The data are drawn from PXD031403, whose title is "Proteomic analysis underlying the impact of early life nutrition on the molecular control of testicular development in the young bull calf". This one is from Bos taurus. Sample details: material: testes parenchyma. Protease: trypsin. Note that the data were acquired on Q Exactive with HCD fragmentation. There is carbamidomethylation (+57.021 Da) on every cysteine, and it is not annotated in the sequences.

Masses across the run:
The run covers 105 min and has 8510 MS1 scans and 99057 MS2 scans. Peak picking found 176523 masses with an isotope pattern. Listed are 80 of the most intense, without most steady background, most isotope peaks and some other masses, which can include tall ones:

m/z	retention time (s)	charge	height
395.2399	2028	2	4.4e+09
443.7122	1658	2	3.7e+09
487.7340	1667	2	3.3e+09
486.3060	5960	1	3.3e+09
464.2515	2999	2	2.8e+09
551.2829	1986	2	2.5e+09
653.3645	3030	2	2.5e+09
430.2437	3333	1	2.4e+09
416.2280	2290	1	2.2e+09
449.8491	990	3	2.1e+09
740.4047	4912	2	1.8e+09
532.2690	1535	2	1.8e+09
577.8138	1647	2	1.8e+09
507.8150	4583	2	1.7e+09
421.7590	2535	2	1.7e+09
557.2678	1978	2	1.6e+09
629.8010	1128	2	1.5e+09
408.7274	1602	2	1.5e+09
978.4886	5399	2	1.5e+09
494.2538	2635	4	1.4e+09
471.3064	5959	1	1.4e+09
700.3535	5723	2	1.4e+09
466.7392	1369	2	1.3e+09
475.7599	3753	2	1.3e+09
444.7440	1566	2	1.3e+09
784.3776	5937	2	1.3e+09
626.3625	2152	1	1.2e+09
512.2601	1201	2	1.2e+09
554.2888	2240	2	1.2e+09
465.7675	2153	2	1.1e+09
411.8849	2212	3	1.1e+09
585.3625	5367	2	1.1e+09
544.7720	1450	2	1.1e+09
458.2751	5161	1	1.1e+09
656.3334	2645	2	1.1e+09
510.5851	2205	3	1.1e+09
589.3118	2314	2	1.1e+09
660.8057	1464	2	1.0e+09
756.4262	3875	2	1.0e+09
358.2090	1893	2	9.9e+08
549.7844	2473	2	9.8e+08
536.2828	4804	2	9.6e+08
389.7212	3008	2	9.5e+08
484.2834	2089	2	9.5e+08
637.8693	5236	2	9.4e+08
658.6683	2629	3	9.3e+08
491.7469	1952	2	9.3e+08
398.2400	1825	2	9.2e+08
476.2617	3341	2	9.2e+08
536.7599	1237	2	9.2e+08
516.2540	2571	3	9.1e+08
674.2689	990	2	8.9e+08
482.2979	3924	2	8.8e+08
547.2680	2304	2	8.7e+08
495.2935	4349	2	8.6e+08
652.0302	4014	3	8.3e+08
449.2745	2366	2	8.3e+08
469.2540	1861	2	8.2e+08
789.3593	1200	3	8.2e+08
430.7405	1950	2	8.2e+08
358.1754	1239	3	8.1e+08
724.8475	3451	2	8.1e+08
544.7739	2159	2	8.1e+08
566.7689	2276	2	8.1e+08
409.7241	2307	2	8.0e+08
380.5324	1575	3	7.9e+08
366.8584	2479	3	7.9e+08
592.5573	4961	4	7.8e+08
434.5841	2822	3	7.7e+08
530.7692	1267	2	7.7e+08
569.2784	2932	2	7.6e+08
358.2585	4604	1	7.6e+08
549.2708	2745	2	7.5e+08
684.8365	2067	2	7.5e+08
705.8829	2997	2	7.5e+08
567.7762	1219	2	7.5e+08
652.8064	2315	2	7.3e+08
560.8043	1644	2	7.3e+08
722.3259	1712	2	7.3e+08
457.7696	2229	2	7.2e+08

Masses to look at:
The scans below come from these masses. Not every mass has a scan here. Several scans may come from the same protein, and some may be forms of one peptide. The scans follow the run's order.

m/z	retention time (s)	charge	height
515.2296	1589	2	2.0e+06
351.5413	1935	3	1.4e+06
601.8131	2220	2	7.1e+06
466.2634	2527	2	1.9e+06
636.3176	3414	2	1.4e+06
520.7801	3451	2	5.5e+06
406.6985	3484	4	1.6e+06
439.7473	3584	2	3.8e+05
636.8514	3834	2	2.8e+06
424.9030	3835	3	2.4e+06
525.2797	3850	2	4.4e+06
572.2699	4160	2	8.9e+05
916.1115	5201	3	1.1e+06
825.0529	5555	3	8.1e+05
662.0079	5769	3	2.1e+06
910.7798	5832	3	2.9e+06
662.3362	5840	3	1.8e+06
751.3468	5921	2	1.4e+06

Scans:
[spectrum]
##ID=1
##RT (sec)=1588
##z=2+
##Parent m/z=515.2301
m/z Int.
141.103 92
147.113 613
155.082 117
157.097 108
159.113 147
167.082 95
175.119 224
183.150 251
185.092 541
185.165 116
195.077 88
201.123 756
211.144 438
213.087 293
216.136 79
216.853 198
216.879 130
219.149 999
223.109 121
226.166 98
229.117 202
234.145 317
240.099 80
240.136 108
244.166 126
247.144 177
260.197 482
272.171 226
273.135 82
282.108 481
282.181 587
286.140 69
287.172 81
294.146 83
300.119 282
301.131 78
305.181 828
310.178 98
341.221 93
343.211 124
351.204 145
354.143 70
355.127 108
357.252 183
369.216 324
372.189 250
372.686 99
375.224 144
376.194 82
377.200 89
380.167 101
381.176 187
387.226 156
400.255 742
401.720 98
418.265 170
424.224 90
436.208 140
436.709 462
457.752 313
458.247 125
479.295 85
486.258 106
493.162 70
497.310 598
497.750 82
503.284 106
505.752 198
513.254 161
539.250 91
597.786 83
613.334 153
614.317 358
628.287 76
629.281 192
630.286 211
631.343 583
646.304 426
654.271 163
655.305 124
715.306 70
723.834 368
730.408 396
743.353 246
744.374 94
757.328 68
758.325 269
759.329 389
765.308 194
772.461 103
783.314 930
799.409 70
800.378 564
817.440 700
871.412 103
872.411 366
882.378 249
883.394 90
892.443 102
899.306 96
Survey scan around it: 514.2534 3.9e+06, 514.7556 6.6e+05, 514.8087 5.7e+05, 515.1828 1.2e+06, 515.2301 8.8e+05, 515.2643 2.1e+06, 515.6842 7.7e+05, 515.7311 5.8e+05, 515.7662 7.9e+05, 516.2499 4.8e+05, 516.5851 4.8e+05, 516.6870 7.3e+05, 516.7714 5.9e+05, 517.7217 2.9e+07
Putative peptide: FVEDDNYK [99%]
From: Ral GEF with PH domain and SH3 binding motif 2 (RALGPS2, E1BNN3)
Annotated peaks: 147.113 y1; 219.149 a2; 247.144 b2; 310.178 y2; 376.194 b3; 424.224 y3; 539.250 y4; 654.271 y5; 765.308 y6-H2O; 783.314 y6; 882.378 y7

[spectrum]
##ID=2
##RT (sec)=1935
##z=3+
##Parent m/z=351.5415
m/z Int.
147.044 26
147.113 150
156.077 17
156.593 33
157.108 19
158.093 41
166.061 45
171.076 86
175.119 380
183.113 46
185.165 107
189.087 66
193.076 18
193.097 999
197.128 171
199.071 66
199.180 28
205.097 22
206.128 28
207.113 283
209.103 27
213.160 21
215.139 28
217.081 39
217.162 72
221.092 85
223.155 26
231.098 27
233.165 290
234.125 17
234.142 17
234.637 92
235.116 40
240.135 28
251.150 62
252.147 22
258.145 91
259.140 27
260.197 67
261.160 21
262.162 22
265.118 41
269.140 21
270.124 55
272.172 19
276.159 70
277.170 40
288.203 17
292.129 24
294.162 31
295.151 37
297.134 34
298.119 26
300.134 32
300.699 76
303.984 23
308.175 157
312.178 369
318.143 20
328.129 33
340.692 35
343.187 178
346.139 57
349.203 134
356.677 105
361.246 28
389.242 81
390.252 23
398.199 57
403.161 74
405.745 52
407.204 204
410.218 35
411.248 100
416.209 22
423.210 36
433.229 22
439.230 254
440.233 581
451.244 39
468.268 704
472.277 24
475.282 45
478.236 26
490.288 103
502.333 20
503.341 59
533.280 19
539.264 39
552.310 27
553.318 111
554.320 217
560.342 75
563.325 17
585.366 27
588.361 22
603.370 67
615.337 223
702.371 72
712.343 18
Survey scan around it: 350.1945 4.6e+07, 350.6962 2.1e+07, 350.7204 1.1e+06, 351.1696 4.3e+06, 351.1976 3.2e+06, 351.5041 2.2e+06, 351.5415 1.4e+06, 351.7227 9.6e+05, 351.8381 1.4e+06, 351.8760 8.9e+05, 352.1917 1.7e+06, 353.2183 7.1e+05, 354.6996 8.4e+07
Putative peptide: EILHAQTLK [90%]
From: Ral GEF with PH domain and SH3 binding motif 2 (RALGPS2, E1BNN3)
Annotated peaks: 147.113 y1; 215.139 a2; 260.197 y2; 340.692 y6-NH3^2; 349.203 y6^2; 361.246 y3; 405.745 y7^2; 472.277 y4-NH3; 560.342 y5
Likely also present: GYESFGVHR (3+), giving 175.119 y1; 221.092 b2; 312.178 y2; 411.248 y3; 468.268 y4; 615.337 y5; 702.371 y6

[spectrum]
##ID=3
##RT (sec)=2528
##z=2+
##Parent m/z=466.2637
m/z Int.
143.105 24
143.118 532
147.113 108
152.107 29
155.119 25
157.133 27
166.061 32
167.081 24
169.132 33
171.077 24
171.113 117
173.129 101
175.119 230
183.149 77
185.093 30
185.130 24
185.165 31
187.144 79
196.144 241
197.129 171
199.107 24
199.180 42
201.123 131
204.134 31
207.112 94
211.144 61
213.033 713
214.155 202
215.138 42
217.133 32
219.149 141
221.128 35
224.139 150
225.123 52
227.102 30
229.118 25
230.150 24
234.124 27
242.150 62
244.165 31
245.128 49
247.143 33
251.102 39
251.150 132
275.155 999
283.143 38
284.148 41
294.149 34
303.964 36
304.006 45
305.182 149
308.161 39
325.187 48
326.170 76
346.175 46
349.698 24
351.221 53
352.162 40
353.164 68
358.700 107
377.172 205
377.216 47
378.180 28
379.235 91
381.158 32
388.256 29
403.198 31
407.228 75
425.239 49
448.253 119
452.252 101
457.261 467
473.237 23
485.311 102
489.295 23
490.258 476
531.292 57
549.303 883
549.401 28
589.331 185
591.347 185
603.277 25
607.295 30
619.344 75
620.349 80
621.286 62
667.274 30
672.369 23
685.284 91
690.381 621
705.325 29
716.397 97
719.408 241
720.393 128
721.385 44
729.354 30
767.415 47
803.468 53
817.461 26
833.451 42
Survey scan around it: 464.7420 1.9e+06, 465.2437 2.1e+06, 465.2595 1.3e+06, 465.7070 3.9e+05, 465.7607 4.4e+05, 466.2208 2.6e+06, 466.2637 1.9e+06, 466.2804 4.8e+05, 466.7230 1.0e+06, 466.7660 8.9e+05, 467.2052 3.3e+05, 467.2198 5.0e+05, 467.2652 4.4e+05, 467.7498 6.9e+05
Putative peptide: QLTVLSDR [99%]
From: Exportin-T (XPOT, E1B8Q8)
Annotated peaks: 175.119 y1; 214.155 a2; 224.139 b2-H2O; 225.123 b2-NH3; 242.150 b2; 325.187 b3-H2O; 326.170 b3-NH3; 377.172 y3; 425.239 b4-NH3; 457.261 prec-H2O^2; 473.237 y4-NH3; 490.258 y4; 589.331 y5; 672.369 y6-H2O; 690.381 y6; 803.468 y7

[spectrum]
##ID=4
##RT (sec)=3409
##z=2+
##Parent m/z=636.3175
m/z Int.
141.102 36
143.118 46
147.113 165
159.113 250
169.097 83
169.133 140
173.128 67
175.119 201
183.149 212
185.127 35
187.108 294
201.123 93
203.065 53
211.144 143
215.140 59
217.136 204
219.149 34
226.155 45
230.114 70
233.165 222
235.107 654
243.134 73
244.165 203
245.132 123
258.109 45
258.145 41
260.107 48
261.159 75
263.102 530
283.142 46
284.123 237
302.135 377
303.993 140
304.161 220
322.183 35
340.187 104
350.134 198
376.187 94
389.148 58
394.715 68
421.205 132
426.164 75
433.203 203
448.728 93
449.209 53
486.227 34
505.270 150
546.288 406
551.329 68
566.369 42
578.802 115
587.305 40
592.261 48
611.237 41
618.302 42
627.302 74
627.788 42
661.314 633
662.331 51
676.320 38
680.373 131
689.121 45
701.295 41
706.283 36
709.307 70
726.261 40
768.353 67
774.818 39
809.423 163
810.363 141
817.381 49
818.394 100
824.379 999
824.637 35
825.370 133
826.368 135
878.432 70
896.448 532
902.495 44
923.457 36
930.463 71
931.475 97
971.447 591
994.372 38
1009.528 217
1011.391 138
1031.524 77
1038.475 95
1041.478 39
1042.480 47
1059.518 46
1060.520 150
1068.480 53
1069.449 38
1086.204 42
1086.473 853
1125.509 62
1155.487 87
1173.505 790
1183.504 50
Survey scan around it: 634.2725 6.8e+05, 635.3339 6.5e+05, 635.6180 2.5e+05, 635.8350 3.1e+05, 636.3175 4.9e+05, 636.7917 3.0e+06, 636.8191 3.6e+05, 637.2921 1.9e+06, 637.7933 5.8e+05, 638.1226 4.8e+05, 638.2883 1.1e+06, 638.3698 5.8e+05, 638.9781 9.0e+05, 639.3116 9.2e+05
Putative peptide: DFLSEETFRK [99%]
From: Endoplasmic reticulum aminopeptidase 2 (ERAP2, A6QPT7)
Annotated peaks: 147.113 y1; 235.107 a2; 263.102 b2; 376.187 b3; 448.728 y7^2; 505.270 y8^2; 551.329 y4; 578.802 y9^2; 592.261 b5; 680.373 y5; 809.423 y6; 878.432 y7-H2O; 896.448 y7; 1009.528 y8; 1125.509 b9
Likely also present: VSDFYDIEER (2+), giving 175.119 y1; 187.108 b2; 302.135 b3; 304.161 y2; 433.203 y3; 546.288 y4; 661.314 y5; 824.379 y6; 971.447 y7; 1086.473 y8; 1173.505 y9

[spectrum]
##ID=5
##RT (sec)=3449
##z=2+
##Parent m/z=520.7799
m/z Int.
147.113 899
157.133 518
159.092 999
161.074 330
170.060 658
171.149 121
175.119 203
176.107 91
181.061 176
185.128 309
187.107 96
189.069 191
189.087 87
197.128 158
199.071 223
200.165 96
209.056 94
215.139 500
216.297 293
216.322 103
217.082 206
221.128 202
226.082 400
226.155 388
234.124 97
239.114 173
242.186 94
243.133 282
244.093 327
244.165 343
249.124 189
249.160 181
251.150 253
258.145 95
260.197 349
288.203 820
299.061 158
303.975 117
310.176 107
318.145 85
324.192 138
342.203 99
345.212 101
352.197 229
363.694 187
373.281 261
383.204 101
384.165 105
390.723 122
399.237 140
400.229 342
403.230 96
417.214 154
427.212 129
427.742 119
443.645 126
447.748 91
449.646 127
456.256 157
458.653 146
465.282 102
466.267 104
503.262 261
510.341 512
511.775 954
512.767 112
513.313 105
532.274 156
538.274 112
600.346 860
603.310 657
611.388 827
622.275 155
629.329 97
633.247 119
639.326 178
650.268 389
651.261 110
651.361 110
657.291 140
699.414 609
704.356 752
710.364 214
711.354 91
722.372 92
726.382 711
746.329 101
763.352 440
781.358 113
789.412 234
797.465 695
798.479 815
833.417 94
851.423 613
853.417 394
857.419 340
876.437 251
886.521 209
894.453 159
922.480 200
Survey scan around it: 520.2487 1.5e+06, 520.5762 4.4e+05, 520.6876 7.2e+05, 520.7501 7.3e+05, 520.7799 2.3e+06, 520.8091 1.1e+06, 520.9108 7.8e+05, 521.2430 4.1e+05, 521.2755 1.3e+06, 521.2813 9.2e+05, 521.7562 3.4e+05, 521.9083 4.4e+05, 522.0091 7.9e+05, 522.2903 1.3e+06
Putative peptide: ENWTHLLK [99%]
From: Endoplasmic reticulum aminopeptidase 2 (ERAP2, A6QPT7)
Annotated peaks: 147.113 y1; 159.092 W immonium; 226.082 b2-H2O; 242.186 y2-H2O; 244.093 b2; 260.197 y2; 352.197 internal THL; 373.281 y3; 390.723 y6-NH3^2; 399.237 y6^2; 447.748 y7-NH3^2; 456.256 y7^2; 465.282 internal THLL; 510.341 y4; 511.775 prec-H2O^2; 538.274 internal WTHL; 611.388 y5; 650.268 b5-H2O; 763.352 b6-H2O; 781.358 b6; 797.465 y6; 876.437 b7-H2O; 894.453 b7
Likely also present: GMFTAEDLR (2+), giving 175.119 y1; 189.069 b2; 288.203 y2; 403.230 y3; 532.274 y4; 603.310 y5; 704.356 y6; 851.423 y7

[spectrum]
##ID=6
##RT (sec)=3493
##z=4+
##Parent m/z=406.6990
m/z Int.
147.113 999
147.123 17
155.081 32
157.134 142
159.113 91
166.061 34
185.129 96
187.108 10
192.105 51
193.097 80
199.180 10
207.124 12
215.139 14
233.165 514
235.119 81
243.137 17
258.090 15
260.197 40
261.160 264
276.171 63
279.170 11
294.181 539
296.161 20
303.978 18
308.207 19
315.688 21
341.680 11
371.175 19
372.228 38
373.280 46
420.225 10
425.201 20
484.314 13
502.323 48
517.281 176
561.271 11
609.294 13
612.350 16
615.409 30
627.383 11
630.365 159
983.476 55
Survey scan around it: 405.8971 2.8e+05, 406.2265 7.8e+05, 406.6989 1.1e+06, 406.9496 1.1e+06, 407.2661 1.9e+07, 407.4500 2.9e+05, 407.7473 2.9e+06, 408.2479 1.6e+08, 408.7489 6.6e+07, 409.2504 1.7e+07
Putative peptide: SVGYPHPEWTWHK [90%]
From: Neuroplastin (NPTN, A0A3Q1LL79)
Annotated peaks: 147.113 y1; 159.113 a2; 187.108 b2; 425.201 b8-H2O^2; 609.294 y9^2; 983.476 y7

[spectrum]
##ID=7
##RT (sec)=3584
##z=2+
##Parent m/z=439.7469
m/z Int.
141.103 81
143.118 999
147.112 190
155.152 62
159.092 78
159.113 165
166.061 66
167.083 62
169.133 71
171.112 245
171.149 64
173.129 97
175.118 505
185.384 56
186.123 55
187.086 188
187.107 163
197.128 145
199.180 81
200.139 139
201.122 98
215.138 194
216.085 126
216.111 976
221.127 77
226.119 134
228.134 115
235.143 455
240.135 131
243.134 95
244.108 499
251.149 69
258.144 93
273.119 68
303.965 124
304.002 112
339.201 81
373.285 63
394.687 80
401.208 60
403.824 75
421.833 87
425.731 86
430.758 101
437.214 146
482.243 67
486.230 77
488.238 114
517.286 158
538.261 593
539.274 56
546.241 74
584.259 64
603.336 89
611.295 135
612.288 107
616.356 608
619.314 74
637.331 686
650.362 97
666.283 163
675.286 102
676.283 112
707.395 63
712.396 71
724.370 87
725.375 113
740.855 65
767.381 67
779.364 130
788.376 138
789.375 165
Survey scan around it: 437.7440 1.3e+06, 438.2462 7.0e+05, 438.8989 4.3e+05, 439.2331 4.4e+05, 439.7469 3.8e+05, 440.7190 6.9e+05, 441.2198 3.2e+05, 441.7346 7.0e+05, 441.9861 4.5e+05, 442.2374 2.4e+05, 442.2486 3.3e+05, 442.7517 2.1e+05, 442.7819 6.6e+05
Putative peptide: not identified

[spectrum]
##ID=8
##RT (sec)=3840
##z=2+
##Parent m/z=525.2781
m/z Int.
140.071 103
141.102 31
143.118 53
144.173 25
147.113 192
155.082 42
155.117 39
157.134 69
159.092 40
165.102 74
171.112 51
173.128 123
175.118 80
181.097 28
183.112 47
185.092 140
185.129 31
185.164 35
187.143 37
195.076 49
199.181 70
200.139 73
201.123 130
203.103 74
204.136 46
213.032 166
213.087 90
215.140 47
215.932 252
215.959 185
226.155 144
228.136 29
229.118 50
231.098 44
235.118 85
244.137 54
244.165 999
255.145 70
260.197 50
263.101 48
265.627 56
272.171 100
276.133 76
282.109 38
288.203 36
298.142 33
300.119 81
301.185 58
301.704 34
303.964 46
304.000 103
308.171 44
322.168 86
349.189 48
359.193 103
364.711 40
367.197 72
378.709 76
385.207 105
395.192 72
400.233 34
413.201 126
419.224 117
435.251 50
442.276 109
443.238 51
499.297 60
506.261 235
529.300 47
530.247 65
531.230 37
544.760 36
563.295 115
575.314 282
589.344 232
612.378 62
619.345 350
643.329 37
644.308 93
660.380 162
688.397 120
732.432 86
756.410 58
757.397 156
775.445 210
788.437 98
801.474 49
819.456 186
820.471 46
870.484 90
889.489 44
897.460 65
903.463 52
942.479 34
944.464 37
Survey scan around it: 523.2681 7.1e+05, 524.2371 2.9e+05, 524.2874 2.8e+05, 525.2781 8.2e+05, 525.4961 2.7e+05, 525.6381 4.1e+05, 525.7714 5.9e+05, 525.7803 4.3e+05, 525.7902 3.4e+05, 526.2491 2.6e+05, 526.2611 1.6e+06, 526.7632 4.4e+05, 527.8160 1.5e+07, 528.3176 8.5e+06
Putative peptide: ETSLLFDPK [99%]
From: Endoplasmic reticulum aminopeptidase 2 (ERAP2, A6QPT7)
Annotated peaks: 147.113 y1; 203.103 a2; 213.087 b2-H2O; 226.155 y2-H2O; 231.098 b2; 244.165 y2; 300.119 b3-H2O; 359.193 y3; 413.201 b4-H2O; 506.261 y4; 619.345 y5; 732.432 y6; 819.456 y7

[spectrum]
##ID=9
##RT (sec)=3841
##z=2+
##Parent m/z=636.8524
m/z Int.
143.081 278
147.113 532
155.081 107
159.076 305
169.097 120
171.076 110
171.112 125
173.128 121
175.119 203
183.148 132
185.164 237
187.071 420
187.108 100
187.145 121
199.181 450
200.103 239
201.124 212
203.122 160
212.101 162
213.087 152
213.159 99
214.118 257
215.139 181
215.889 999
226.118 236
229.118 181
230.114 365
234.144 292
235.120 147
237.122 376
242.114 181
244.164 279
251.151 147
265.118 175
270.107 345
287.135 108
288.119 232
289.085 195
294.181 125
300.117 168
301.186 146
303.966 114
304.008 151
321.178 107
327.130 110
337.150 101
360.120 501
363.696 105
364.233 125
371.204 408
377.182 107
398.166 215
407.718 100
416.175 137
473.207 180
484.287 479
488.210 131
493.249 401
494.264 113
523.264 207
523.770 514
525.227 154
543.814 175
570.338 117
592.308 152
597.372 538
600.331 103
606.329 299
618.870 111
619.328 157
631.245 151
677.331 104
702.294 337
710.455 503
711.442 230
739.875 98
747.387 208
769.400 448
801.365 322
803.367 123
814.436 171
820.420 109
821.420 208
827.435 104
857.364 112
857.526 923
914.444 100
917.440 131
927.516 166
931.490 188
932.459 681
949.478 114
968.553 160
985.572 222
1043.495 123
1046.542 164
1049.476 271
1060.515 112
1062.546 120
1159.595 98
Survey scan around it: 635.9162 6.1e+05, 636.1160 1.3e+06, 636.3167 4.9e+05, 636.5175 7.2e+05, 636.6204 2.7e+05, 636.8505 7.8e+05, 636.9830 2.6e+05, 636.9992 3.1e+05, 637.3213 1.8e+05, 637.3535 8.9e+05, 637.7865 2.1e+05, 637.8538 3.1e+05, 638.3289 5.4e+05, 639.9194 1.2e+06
Putative peptide: DATQFIILHSK [99%]
From: Endoplasmic reticulum aminopeptidase 2 (ERAP2, A6QPT7)
Annotated peaks: 147.113 y1; 159.076 a2; 187.071 b2; 234.144 y2; 270.107 b3-H2O; 288.119 b3; 364.233 internal ILH; 371.204 y3; 377.182 internal TQF; 398.166 b4-H2O; 416.175 b4; 484.287 y4; 543.814 y9^2; 570.338 y10-H2O^2; 597.372 y5; 710.455 y6; 857.526 y7; 968.553 y8-NH3; 985.572 y8

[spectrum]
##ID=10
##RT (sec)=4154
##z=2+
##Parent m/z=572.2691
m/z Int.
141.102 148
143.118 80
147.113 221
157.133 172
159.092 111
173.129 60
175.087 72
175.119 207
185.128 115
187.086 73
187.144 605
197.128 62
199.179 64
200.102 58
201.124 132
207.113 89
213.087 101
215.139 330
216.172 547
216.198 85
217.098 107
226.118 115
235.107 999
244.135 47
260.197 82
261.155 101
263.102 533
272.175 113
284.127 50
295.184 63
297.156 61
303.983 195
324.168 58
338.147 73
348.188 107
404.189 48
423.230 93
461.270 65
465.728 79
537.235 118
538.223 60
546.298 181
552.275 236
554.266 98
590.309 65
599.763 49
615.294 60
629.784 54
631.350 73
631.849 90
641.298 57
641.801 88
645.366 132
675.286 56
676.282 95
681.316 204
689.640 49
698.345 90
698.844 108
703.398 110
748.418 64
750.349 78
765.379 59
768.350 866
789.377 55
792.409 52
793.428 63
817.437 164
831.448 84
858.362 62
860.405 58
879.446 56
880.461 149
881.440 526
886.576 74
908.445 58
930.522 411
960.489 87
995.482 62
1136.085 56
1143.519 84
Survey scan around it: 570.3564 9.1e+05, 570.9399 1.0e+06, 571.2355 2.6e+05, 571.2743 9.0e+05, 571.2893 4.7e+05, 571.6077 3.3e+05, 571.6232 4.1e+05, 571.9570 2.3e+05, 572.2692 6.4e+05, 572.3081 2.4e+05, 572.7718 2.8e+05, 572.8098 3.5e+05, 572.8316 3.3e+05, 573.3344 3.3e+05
Compared with scan 4, the neutral mass is about 128.10 Da lighter. Shared peaks include that scan's b2. Moved by the same mass: that scan's y4 to 423.230 (y3 here), y5 to 552.275 (y4 here), y6 to 681.316 (y5 here), y7 to 768.350 (y6 here), y8 to 881.440 (y7 here).
Putative peptide: DFLSEETFR [99%]
From: Endoplasmic reticulum aminopeptidase 2 (ERAP2, A6QPT7)
Annotated peaks: 175.119 y1; 235.107 a2; 263.102 b2; 348.188 a3; 423.230 y3; 552.275 y4; 681.316 y5; 750.349 y6-H2O; 768.350 y6; 881.440 y7
Likely also present: TILNLEISNK (2+), giving 147.113 y1; 215.139 b2; 261.155 y2; 461.270 y4; 590.309 y5; 703.398 y6; 817.437 y7; 930.522 y8

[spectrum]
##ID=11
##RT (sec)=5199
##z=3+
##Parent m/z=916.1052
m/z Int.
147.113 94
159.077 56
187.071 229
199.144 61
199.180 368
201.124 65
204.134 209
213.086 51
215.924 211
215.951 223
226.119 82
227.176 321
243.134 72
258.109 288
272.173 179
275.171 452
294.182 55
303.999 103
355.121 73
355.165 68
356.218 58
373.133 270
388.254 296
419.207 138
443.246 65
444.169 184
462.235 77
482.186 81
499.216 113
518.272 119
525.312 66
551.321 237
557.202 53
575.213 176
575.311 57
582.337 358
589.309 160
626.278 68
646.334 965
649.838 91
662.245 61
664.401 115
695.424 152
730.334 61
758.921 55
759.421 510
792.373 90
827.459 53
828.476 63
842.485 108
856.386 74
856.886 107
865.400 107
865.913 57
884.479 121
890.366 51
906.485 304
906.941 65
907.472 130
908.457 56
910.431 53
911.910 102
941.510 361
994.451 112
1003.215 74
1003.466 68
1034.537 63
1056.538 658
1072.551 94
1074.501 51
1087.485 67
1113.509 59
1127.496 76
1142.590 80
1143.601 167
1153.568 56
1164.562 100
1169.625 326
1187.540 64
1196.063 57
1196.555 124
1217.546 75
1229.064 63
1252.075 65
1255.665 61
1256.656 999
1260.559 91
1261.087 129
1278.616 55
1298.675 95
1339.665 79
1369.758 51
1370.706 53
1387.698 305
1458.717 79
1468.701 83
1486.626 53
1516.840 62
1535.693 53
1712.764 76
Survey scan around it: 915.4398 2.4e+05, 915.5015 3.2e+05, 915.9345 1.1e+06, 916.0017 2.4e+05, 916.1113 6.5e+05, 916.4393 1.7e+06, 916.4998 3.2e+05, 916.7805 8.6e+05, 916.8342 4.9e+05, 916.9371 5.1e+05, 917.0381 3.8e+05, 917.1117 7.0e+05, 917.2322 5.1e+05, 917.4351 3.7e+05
Putative peptide: LLESLQENHFQEDEQFLGAVM[+15.9949]PR [90%]
From: Selenide, water dikinase 1 (SEPHS1, Q0VC82)
Annotated peaks: 199.180 a2; 227.176 b2; 272.173 y2; 356.218 b3; 419.207 y3; 443.246 b4; 518.272 y4; 525.312 y5-CH4SO; 582.337 y6-CH4SO; 589.309 y5; 646.334 y6; 695.424 y7-CH4SO; 759.421 y7; 792.373 b13^2; 842.485 y8-CH4SO; 856.886 b14^2; 906.485 y8; 910.431 y15^2; 911.910 b15-H2O^2; 994.451 b16^2; 1034.537 y9; 1087.485 y18-NH3^2; 1164.562 b20^2; 1187.540 y20-NH3^2; 1196.063 y20^2; 1229.064 b21-H2O^2; 1252.075 y21-NH3^2; 1260.559 y21^2; 1278.616 y11; 1339.665 b11; 1468.701 b12; 1535.693 y13; 1712.764 b14
Likely also present: GEADAMSLDGGYLYIAGK (2+), giving 147.113 y1; 187.071 b2; 204.134 y2; 258.109 b3; 275.171 y3; 373.133 b4; 388.254 y4; 444.169 b5; 551.321 y5; 575.213 b6; 662.245 b7; 664.401 y6; 941.510 y9; 1056.538 y10; 1169.625 y11; 1256.656 y12; 1387.698 y13

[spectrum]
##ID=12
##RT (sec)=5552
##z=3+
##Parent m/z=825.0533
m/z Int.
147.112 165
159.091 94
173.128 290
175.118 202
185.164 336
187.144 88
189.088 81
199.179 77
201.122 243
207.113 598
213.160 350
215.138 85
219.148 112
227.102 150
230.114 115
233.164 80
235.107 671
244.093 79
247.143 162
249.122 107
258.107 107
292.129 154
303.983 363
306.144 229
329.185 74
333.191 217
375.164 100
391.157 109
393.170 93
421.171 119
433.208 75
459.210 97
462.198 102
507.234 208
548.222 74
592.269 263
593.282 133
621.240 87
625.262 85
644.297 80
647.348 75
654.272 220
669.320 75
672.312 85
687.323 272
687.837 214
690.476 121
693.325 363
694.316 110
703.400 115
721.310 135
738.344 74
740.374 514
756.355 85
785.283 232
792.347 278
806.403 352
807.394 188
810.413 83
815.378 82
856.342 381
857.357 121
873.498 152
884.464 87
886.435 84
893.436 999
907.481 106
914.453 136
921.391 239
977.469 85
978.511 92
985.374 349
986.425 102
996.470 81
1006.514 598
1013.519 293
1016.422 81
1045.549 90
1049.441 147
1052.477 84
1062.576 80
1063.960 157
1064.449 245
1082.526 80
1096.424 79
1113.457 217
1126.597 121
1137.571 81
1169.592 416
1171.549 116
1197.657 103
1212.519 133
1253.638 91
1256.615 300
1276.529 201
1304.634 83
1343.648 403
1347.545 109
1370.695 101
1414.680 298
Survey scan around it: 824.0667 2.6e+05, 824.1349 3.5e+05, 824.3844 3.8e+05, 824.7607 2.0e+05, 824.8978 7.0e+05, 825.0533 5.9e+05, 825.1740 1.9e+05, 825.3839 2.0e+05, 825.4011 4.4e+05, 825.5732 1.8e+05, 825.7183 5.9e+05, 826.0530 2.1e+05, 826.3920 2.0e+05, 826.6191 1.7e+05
Putative peptide: LVVTQEDVELAYQEAMM[+15.9949]NM[+15.9949]AR [95%]
From: Selenide, water dikinase 1 (SEPHS1, Q0VC82)
Annotated peaks: 175.118 y1; 185.164 a2; 213.160 b2; 421.171 internal YQE; 507.234 y4; 548.222 y9-H2O^2; 654.272 y5; 721.310 y18^3; 792.347 y7-CH4SO; 856.342 y7; 884.464 b8; 921.391 y8-CH4SO; 985.374 y8; 996.470 b9-NH3; 1013.519 b9; 1096.424 y9-NH3; 1113.457 y9; 1126.597 b10; 1171.549 y20-H2O^2; 1197.657 b11; 1212.519 y10-CH4SO; 1276.529 y10; 1343.648 b12-NH3; 1347.545 y11

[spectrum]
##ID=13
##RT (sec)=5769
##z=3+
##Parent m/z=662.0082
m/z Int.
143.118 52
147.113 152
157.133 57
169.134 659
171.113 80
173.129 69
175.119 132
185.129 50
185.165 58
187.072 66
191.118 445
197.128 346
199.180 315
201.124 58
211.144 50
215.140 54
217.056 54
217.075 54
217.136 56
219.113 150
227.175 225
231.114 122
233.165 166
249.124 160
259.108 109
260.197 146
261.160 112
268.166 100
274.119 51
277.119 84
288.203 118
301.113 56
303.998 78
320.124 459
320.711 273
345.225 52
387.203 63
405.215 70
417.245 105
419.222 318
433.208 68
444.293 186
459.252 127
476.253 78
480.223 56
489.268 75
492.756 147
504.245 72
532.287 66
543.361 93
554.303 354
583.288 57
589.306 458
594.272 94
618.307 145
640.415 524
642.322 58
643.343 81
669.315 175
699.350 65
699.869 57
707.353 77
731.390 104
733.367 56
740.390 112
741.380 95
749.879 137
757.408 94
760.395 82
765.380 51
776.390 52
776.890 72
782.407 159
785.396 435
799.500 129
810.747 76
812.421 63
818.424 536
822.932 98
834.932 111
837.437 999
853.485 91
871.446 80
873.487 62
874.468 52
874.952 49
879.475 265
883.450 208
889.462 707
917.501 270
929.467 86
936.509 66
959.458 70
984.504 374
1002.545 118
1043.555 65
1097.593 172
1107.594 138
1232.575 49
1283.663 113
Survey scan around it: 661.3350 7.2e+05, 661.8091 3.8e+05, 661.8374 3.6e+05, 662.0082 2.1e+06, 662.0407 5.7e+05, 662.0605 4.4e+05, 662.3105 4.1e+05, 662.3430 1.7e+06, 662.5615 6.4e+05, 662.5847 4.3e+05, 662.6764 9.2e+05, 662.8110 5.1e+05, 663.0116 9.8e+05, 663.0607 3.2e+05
Putative peptide: AFPVATNGEIFPWHELR [99%]
From: Endoplasmic reticulum aminopeptidase 2 (ERAP2, A6QPT7)
Annotated peaks: 175.119 y1; 191.118 a2; 219.113 b2; 268.166 internal PVA; 288.203 y2; 301.113 internal NGE; 417.245 y3; 419.222 y6^2; 492.756 y7^2; 554.303 y4; 589.306 y15^3; 642.322 y10^2; 699.350 y11^2; 740.390 y5; 749.879 y12^2; 776.390 y13-H2O^2; 776.890 y13-NH3^2; 785.396 y13^2; 834.932 y14^2; 837.437 y6; 874.952 y15-NH3^2; 883.450 y15^2; 984.504 y7; 1097.593 y8; 1283.663 y10

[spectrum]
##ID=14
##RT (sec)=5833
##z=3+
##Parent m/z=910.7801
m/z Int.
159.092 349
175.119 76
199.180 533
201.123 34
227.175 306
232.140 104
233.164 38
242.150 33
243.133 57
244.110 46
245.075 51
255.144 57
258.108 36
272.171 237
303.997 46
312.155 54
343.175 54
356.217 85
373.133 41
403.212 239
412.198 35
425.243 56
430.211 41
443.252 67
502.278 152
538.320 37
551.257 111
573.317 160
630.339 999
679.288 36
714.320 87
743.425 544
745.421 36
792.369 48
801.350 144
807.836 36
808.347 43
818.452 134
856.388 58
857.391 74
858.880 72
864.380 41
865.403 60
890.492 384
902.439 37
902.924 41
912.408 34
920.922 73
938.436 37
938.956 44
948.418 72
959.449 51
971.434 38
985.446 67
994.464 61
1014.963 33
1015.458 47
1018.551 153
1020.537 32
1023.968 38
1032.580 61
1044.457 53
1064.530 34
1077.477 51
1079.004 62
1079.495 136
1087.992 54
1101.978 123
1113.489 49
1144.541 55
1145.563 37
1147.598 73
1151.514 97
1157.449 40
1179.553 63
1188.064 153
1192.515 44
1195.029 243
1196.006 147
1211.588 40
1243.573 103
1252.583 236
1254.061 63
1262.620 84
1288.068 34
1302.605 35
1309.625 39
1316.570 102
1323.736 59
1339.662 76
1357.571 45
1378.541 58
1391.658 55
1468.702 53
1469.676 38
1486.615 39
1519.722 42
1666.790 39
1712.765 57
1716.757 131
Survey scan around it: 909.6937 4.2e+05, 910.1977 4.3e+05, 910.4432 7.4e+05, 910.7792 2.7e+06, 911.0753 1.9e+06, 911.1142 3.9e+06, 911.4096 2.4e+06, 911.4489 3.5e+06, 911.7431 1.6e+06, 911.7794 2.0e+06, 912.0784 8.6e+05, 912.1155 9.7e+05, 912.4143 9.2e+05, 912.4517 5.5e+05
Compared with scan 11, the neutral mass is about 15.98 Da lighter. The peaks in common include that scan's b3, b4, b11, b12, b13^2, b14, b16^2 and y2. Shifted by that mass, divided by the ion's charge: that scan's y8 to 890.492, y9 to 1018.551, y11 to 1262.620, y13 to 1519.722, y20^2 to 1188.064.
Putative peptide: LLESLQENHFQEDEQFLGAVMPR [99%]
From: Selenide, water dikinase 1 (SEPHS1, Q0VC82)
Annotated peaks: 175.119 y1; 199.180 a2; 201.123 internal SL; 227.175 b2; 242.150 internal LQ; 243.133 y4-NH3^2; 245.075 internal ED; 255.144 y2-NH3; 258.108 internal QE; 272.171 y2; 356.217 b3; 373.133 internal QED; 403.212 y3; 425.243 b4-H2O; 443.252 b4; 502.278 y4; 538.320 b5-H2O; 573.317 y5; 630.339 y6; 743.425 y7; 792.369 b13^2; 890.492 y8; 912.408 b15-NH3^2; 920.922 b15^2; 959.449 y16^2; 985.446 b16-H2O^2; 994.464 b16^2; 1014.963 y17-H2O^2; 1015.458 y17-NH3^2; 1018.551 y9; 1023.968 y17^2; 1064.530 b9; 1079.004 y18-H2O^2; 1079.495 b18^2; 1087.992 y18^2; 1144.541 y19^2; 1147.598 y10; 1179.553 y20-NH3^2; 1188.064 y20^2; 1243.573 y21-H2O^2; 1252.583 y21^2; 1262.620 y11; 1339.662 b11; 1391.658 y12; 1468.702 b12; 1519.722 y13; 1666.790 y14; 1712.765 b14
Likely also present: VGWSVDFSHPQLGEDEFSYGFDGR (3+), giving 232.140 y2; 343.175 b3; 430.211 b4; 551.257 y5; 714.320 y6; 801.350 y7; 948.418 y8; 1716.757 y15

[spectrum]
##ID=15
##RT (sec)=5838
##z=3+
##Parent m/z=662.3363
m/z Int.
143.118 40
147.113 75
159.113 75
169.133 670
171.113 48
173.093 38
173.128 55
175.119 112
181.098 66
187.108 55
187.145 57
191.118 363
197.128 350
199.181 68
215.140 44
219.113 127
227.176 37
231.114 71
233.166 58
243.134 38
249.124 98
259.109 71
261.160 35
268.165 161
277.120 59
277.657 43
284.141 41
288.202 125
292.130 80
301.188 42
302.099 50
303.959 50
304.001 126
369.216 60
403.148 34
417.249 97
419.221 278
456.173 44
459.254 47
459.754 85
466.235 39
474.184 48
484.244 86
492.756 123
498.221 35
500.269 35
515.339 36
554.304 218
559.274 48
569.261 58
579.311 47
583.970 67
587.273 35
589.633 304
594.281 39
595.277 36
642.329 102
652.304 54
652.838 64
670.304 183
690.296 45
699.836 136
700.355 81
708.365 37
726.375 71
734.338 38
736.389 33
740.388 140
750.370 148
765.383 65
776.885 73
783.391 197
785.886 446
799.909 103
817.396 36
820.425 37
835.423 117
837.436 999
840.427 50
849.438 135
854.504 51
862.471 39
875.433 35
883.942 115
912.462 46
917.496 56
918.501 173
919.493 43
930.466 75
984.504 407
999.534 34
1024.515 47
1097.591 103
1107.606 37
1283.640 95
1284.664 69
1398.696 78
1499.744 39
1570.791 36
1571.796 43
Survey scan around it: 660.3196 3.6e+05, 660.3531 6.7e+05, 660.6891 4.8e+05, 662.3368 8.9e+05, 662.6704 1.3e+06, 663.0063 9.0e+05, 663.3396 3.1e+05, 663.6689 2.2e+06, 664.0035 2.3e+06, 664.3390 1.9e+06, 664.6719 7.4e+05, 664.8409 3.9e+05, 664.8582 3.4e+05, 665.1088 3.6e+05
Compared with scan 13, the neutral mass is about 0.98 Da heavier. Recurring here: that scan's y5, y6, y6^2, y7, y7^2, y8, y10 and y10^2. Moved by the same mass, divided by the ion's charge: that scan's y11^2 to 699.836, y12^2 to 750.370, y13^2 to 785.886, y14^2 to 835.423, y15^2 to 883.942.
Putative peptide: AFPVATN[+0.9840]GEIFPWHELR [99%]
From: Endoplasmic reticulum aminopeptidase 2 (ERAP2, A6QPT7)
Annotated peaks: 143.118 internal VA-CO; 169.133 internal PV-CO; 171.113 internal VA; 173.093 internal AT; 175.119 y1; 191.118 a2; 197.128 internal PV; 215.140 internal EI-CO; 219.113 b2; 233.166 internal IF-CO; 243.134 internal EI; 261.160 internal IF; 268.165 internal PVA; 277.657 y4^2; 284.141 internal PW; 288.202 y2; 302.099 internal N[+0.9840]GE; 369.216 internal PVAT; 403.148 internal TN[+0.9840]GE; 417.249 y3; 419.221 y6^2; 484.244 y7-NH3^2; 492.756 y7^2; 554.304 y4; 589.633 y15^3; 642.329 y10^2; 699.836 y11^2; 740.388 y5; 750.370 y12^2; 776.885 y13-H2O^2; 785.886 y13^2; 820.425 y6-NH3; 835.423 y14^2; 837.436 y6; 875.433 y15-NH3^2; 883.942 y15^2; 984.504 y7; 1097.591 y8; 1283.640 y10; 1398.696 y11; 1499.744 y12; 1570.791 y13; 1571.796 y13 13C

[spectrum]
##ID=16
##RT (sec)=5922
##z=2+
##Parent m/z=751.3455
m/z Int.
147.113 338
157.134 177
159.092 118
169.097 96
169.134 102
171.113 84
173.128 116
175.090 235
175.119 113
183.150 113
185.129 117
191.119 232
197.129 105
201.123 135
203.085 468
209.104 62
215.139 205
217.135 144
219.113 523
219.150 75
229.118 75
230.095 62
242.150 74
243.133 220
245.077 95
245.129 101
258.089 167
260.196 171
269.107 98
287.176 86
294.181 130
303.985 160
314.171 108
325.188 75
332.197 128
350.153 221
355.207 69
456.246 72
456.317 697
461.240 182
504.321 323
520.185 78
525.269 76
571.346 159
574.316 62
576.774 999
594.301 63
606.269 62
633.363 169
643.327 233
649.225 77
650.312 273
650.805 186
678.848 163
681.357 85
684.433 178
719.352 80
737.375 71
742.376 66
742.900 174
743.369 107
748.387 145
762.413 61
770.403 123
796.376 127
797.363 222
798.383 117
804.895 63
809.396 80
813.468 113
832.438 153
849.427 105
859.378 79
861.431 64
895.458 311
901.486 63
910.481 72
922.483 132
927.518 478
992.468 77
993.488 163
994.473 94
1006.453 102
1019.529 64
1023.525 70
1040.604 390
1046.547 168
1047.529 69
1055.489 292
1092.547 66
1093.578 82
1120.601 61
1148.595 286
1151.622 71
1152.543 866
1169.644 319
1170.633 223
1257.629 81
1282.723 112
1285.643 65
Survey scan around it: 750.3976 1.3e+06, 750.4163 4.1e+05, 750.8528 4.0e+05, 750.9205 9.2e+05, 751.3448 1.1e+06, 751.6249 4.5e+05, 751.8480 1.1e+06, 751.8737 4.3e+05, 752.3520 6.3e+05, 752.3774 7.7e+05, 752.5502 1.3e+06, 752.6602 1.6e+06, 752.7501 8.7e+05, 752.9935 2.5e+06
Putative peptide: MAFPCFDEPLFK [99%]
From: Endoplasmic reticulum aminopeptidase 2 (ERAP2, A6QPT7)
Annotated peaks: 147.113 y1; 175.090 a2; 203.085 b2; 294.181 y2; 350.153 b3; 504.321 y4; 520.185 internal PCFD; 576.774 y9^2; 633.363 y5; 650.312 y10^2; 748.387 y6; 895.458 y7; 1055.489 y8; 1152.543 y9

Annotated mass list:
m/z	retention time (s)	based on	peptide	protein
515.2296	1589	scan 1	FVEDDNYK	RALGPS2
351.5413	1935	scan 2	EILHAQTLK	RALGPS2
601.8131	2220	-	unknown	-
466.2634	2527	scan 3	QLTVLSDR	XPOT
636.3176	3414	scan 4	DFLSEETFRK	ERAP2
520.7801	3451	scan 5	ENWTHLLK	ERAP2
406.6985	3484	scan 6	SVGYPHPEWTWHK	NPTN
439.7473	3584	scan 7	unknown	-
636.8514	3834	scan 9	DATQFIILHSK	ERAP2
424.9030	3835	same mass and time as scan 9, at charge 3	DATQFIILHSK	ERAP2
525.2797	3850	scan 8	ETSLLFDPK	ERAP2
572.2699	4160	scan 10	DFLSEETFR	ERAP2
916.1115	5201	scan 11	LLESLQENHFQEDEQFLGAVM[+15.9949]PR	SEPHS1
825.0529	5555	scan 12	LVVTQEDVELAYQEAMM[+15.9949]NM[+15.9949]AR	SEPHS1
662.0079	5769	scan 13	AFPVATNGEIFPWHELR	ERAP2
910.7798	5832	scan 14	LLESLQENHFQEDEQFLGAVMPR	SEPHS1
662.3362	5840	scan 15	AFPVATN[+0.9840]GEIFPWHELR	ERAP2
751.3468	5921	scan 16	MAFPCFDEPLFK	ERAP2

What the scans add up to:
- Scans 1 and 2: 2 peptides of Ral GEF with PH domain and SH3 binding motif 2 (RALGPS2, E1BNN3). These scans cover residues 107-115 and 272-279 of its 583 residues.
- Scans 4, 5, 8, 9, 10, 13, 15 and 16: 7 peptides of Endoplasmic reticulum aminopeptidase 2 (ERAP2, A6QPT7). These scans cover residues 46-62, 97-107, 200-211, 340-348, 461-470 and 872-879 of its 954 residues.
- Scans 11, 12 and 14: 2 peptides of Selenide, water dikinase 1 (SEPHS1, Q0VC82). These scans cover residues 41-63 and 226-246 of its 392 residues.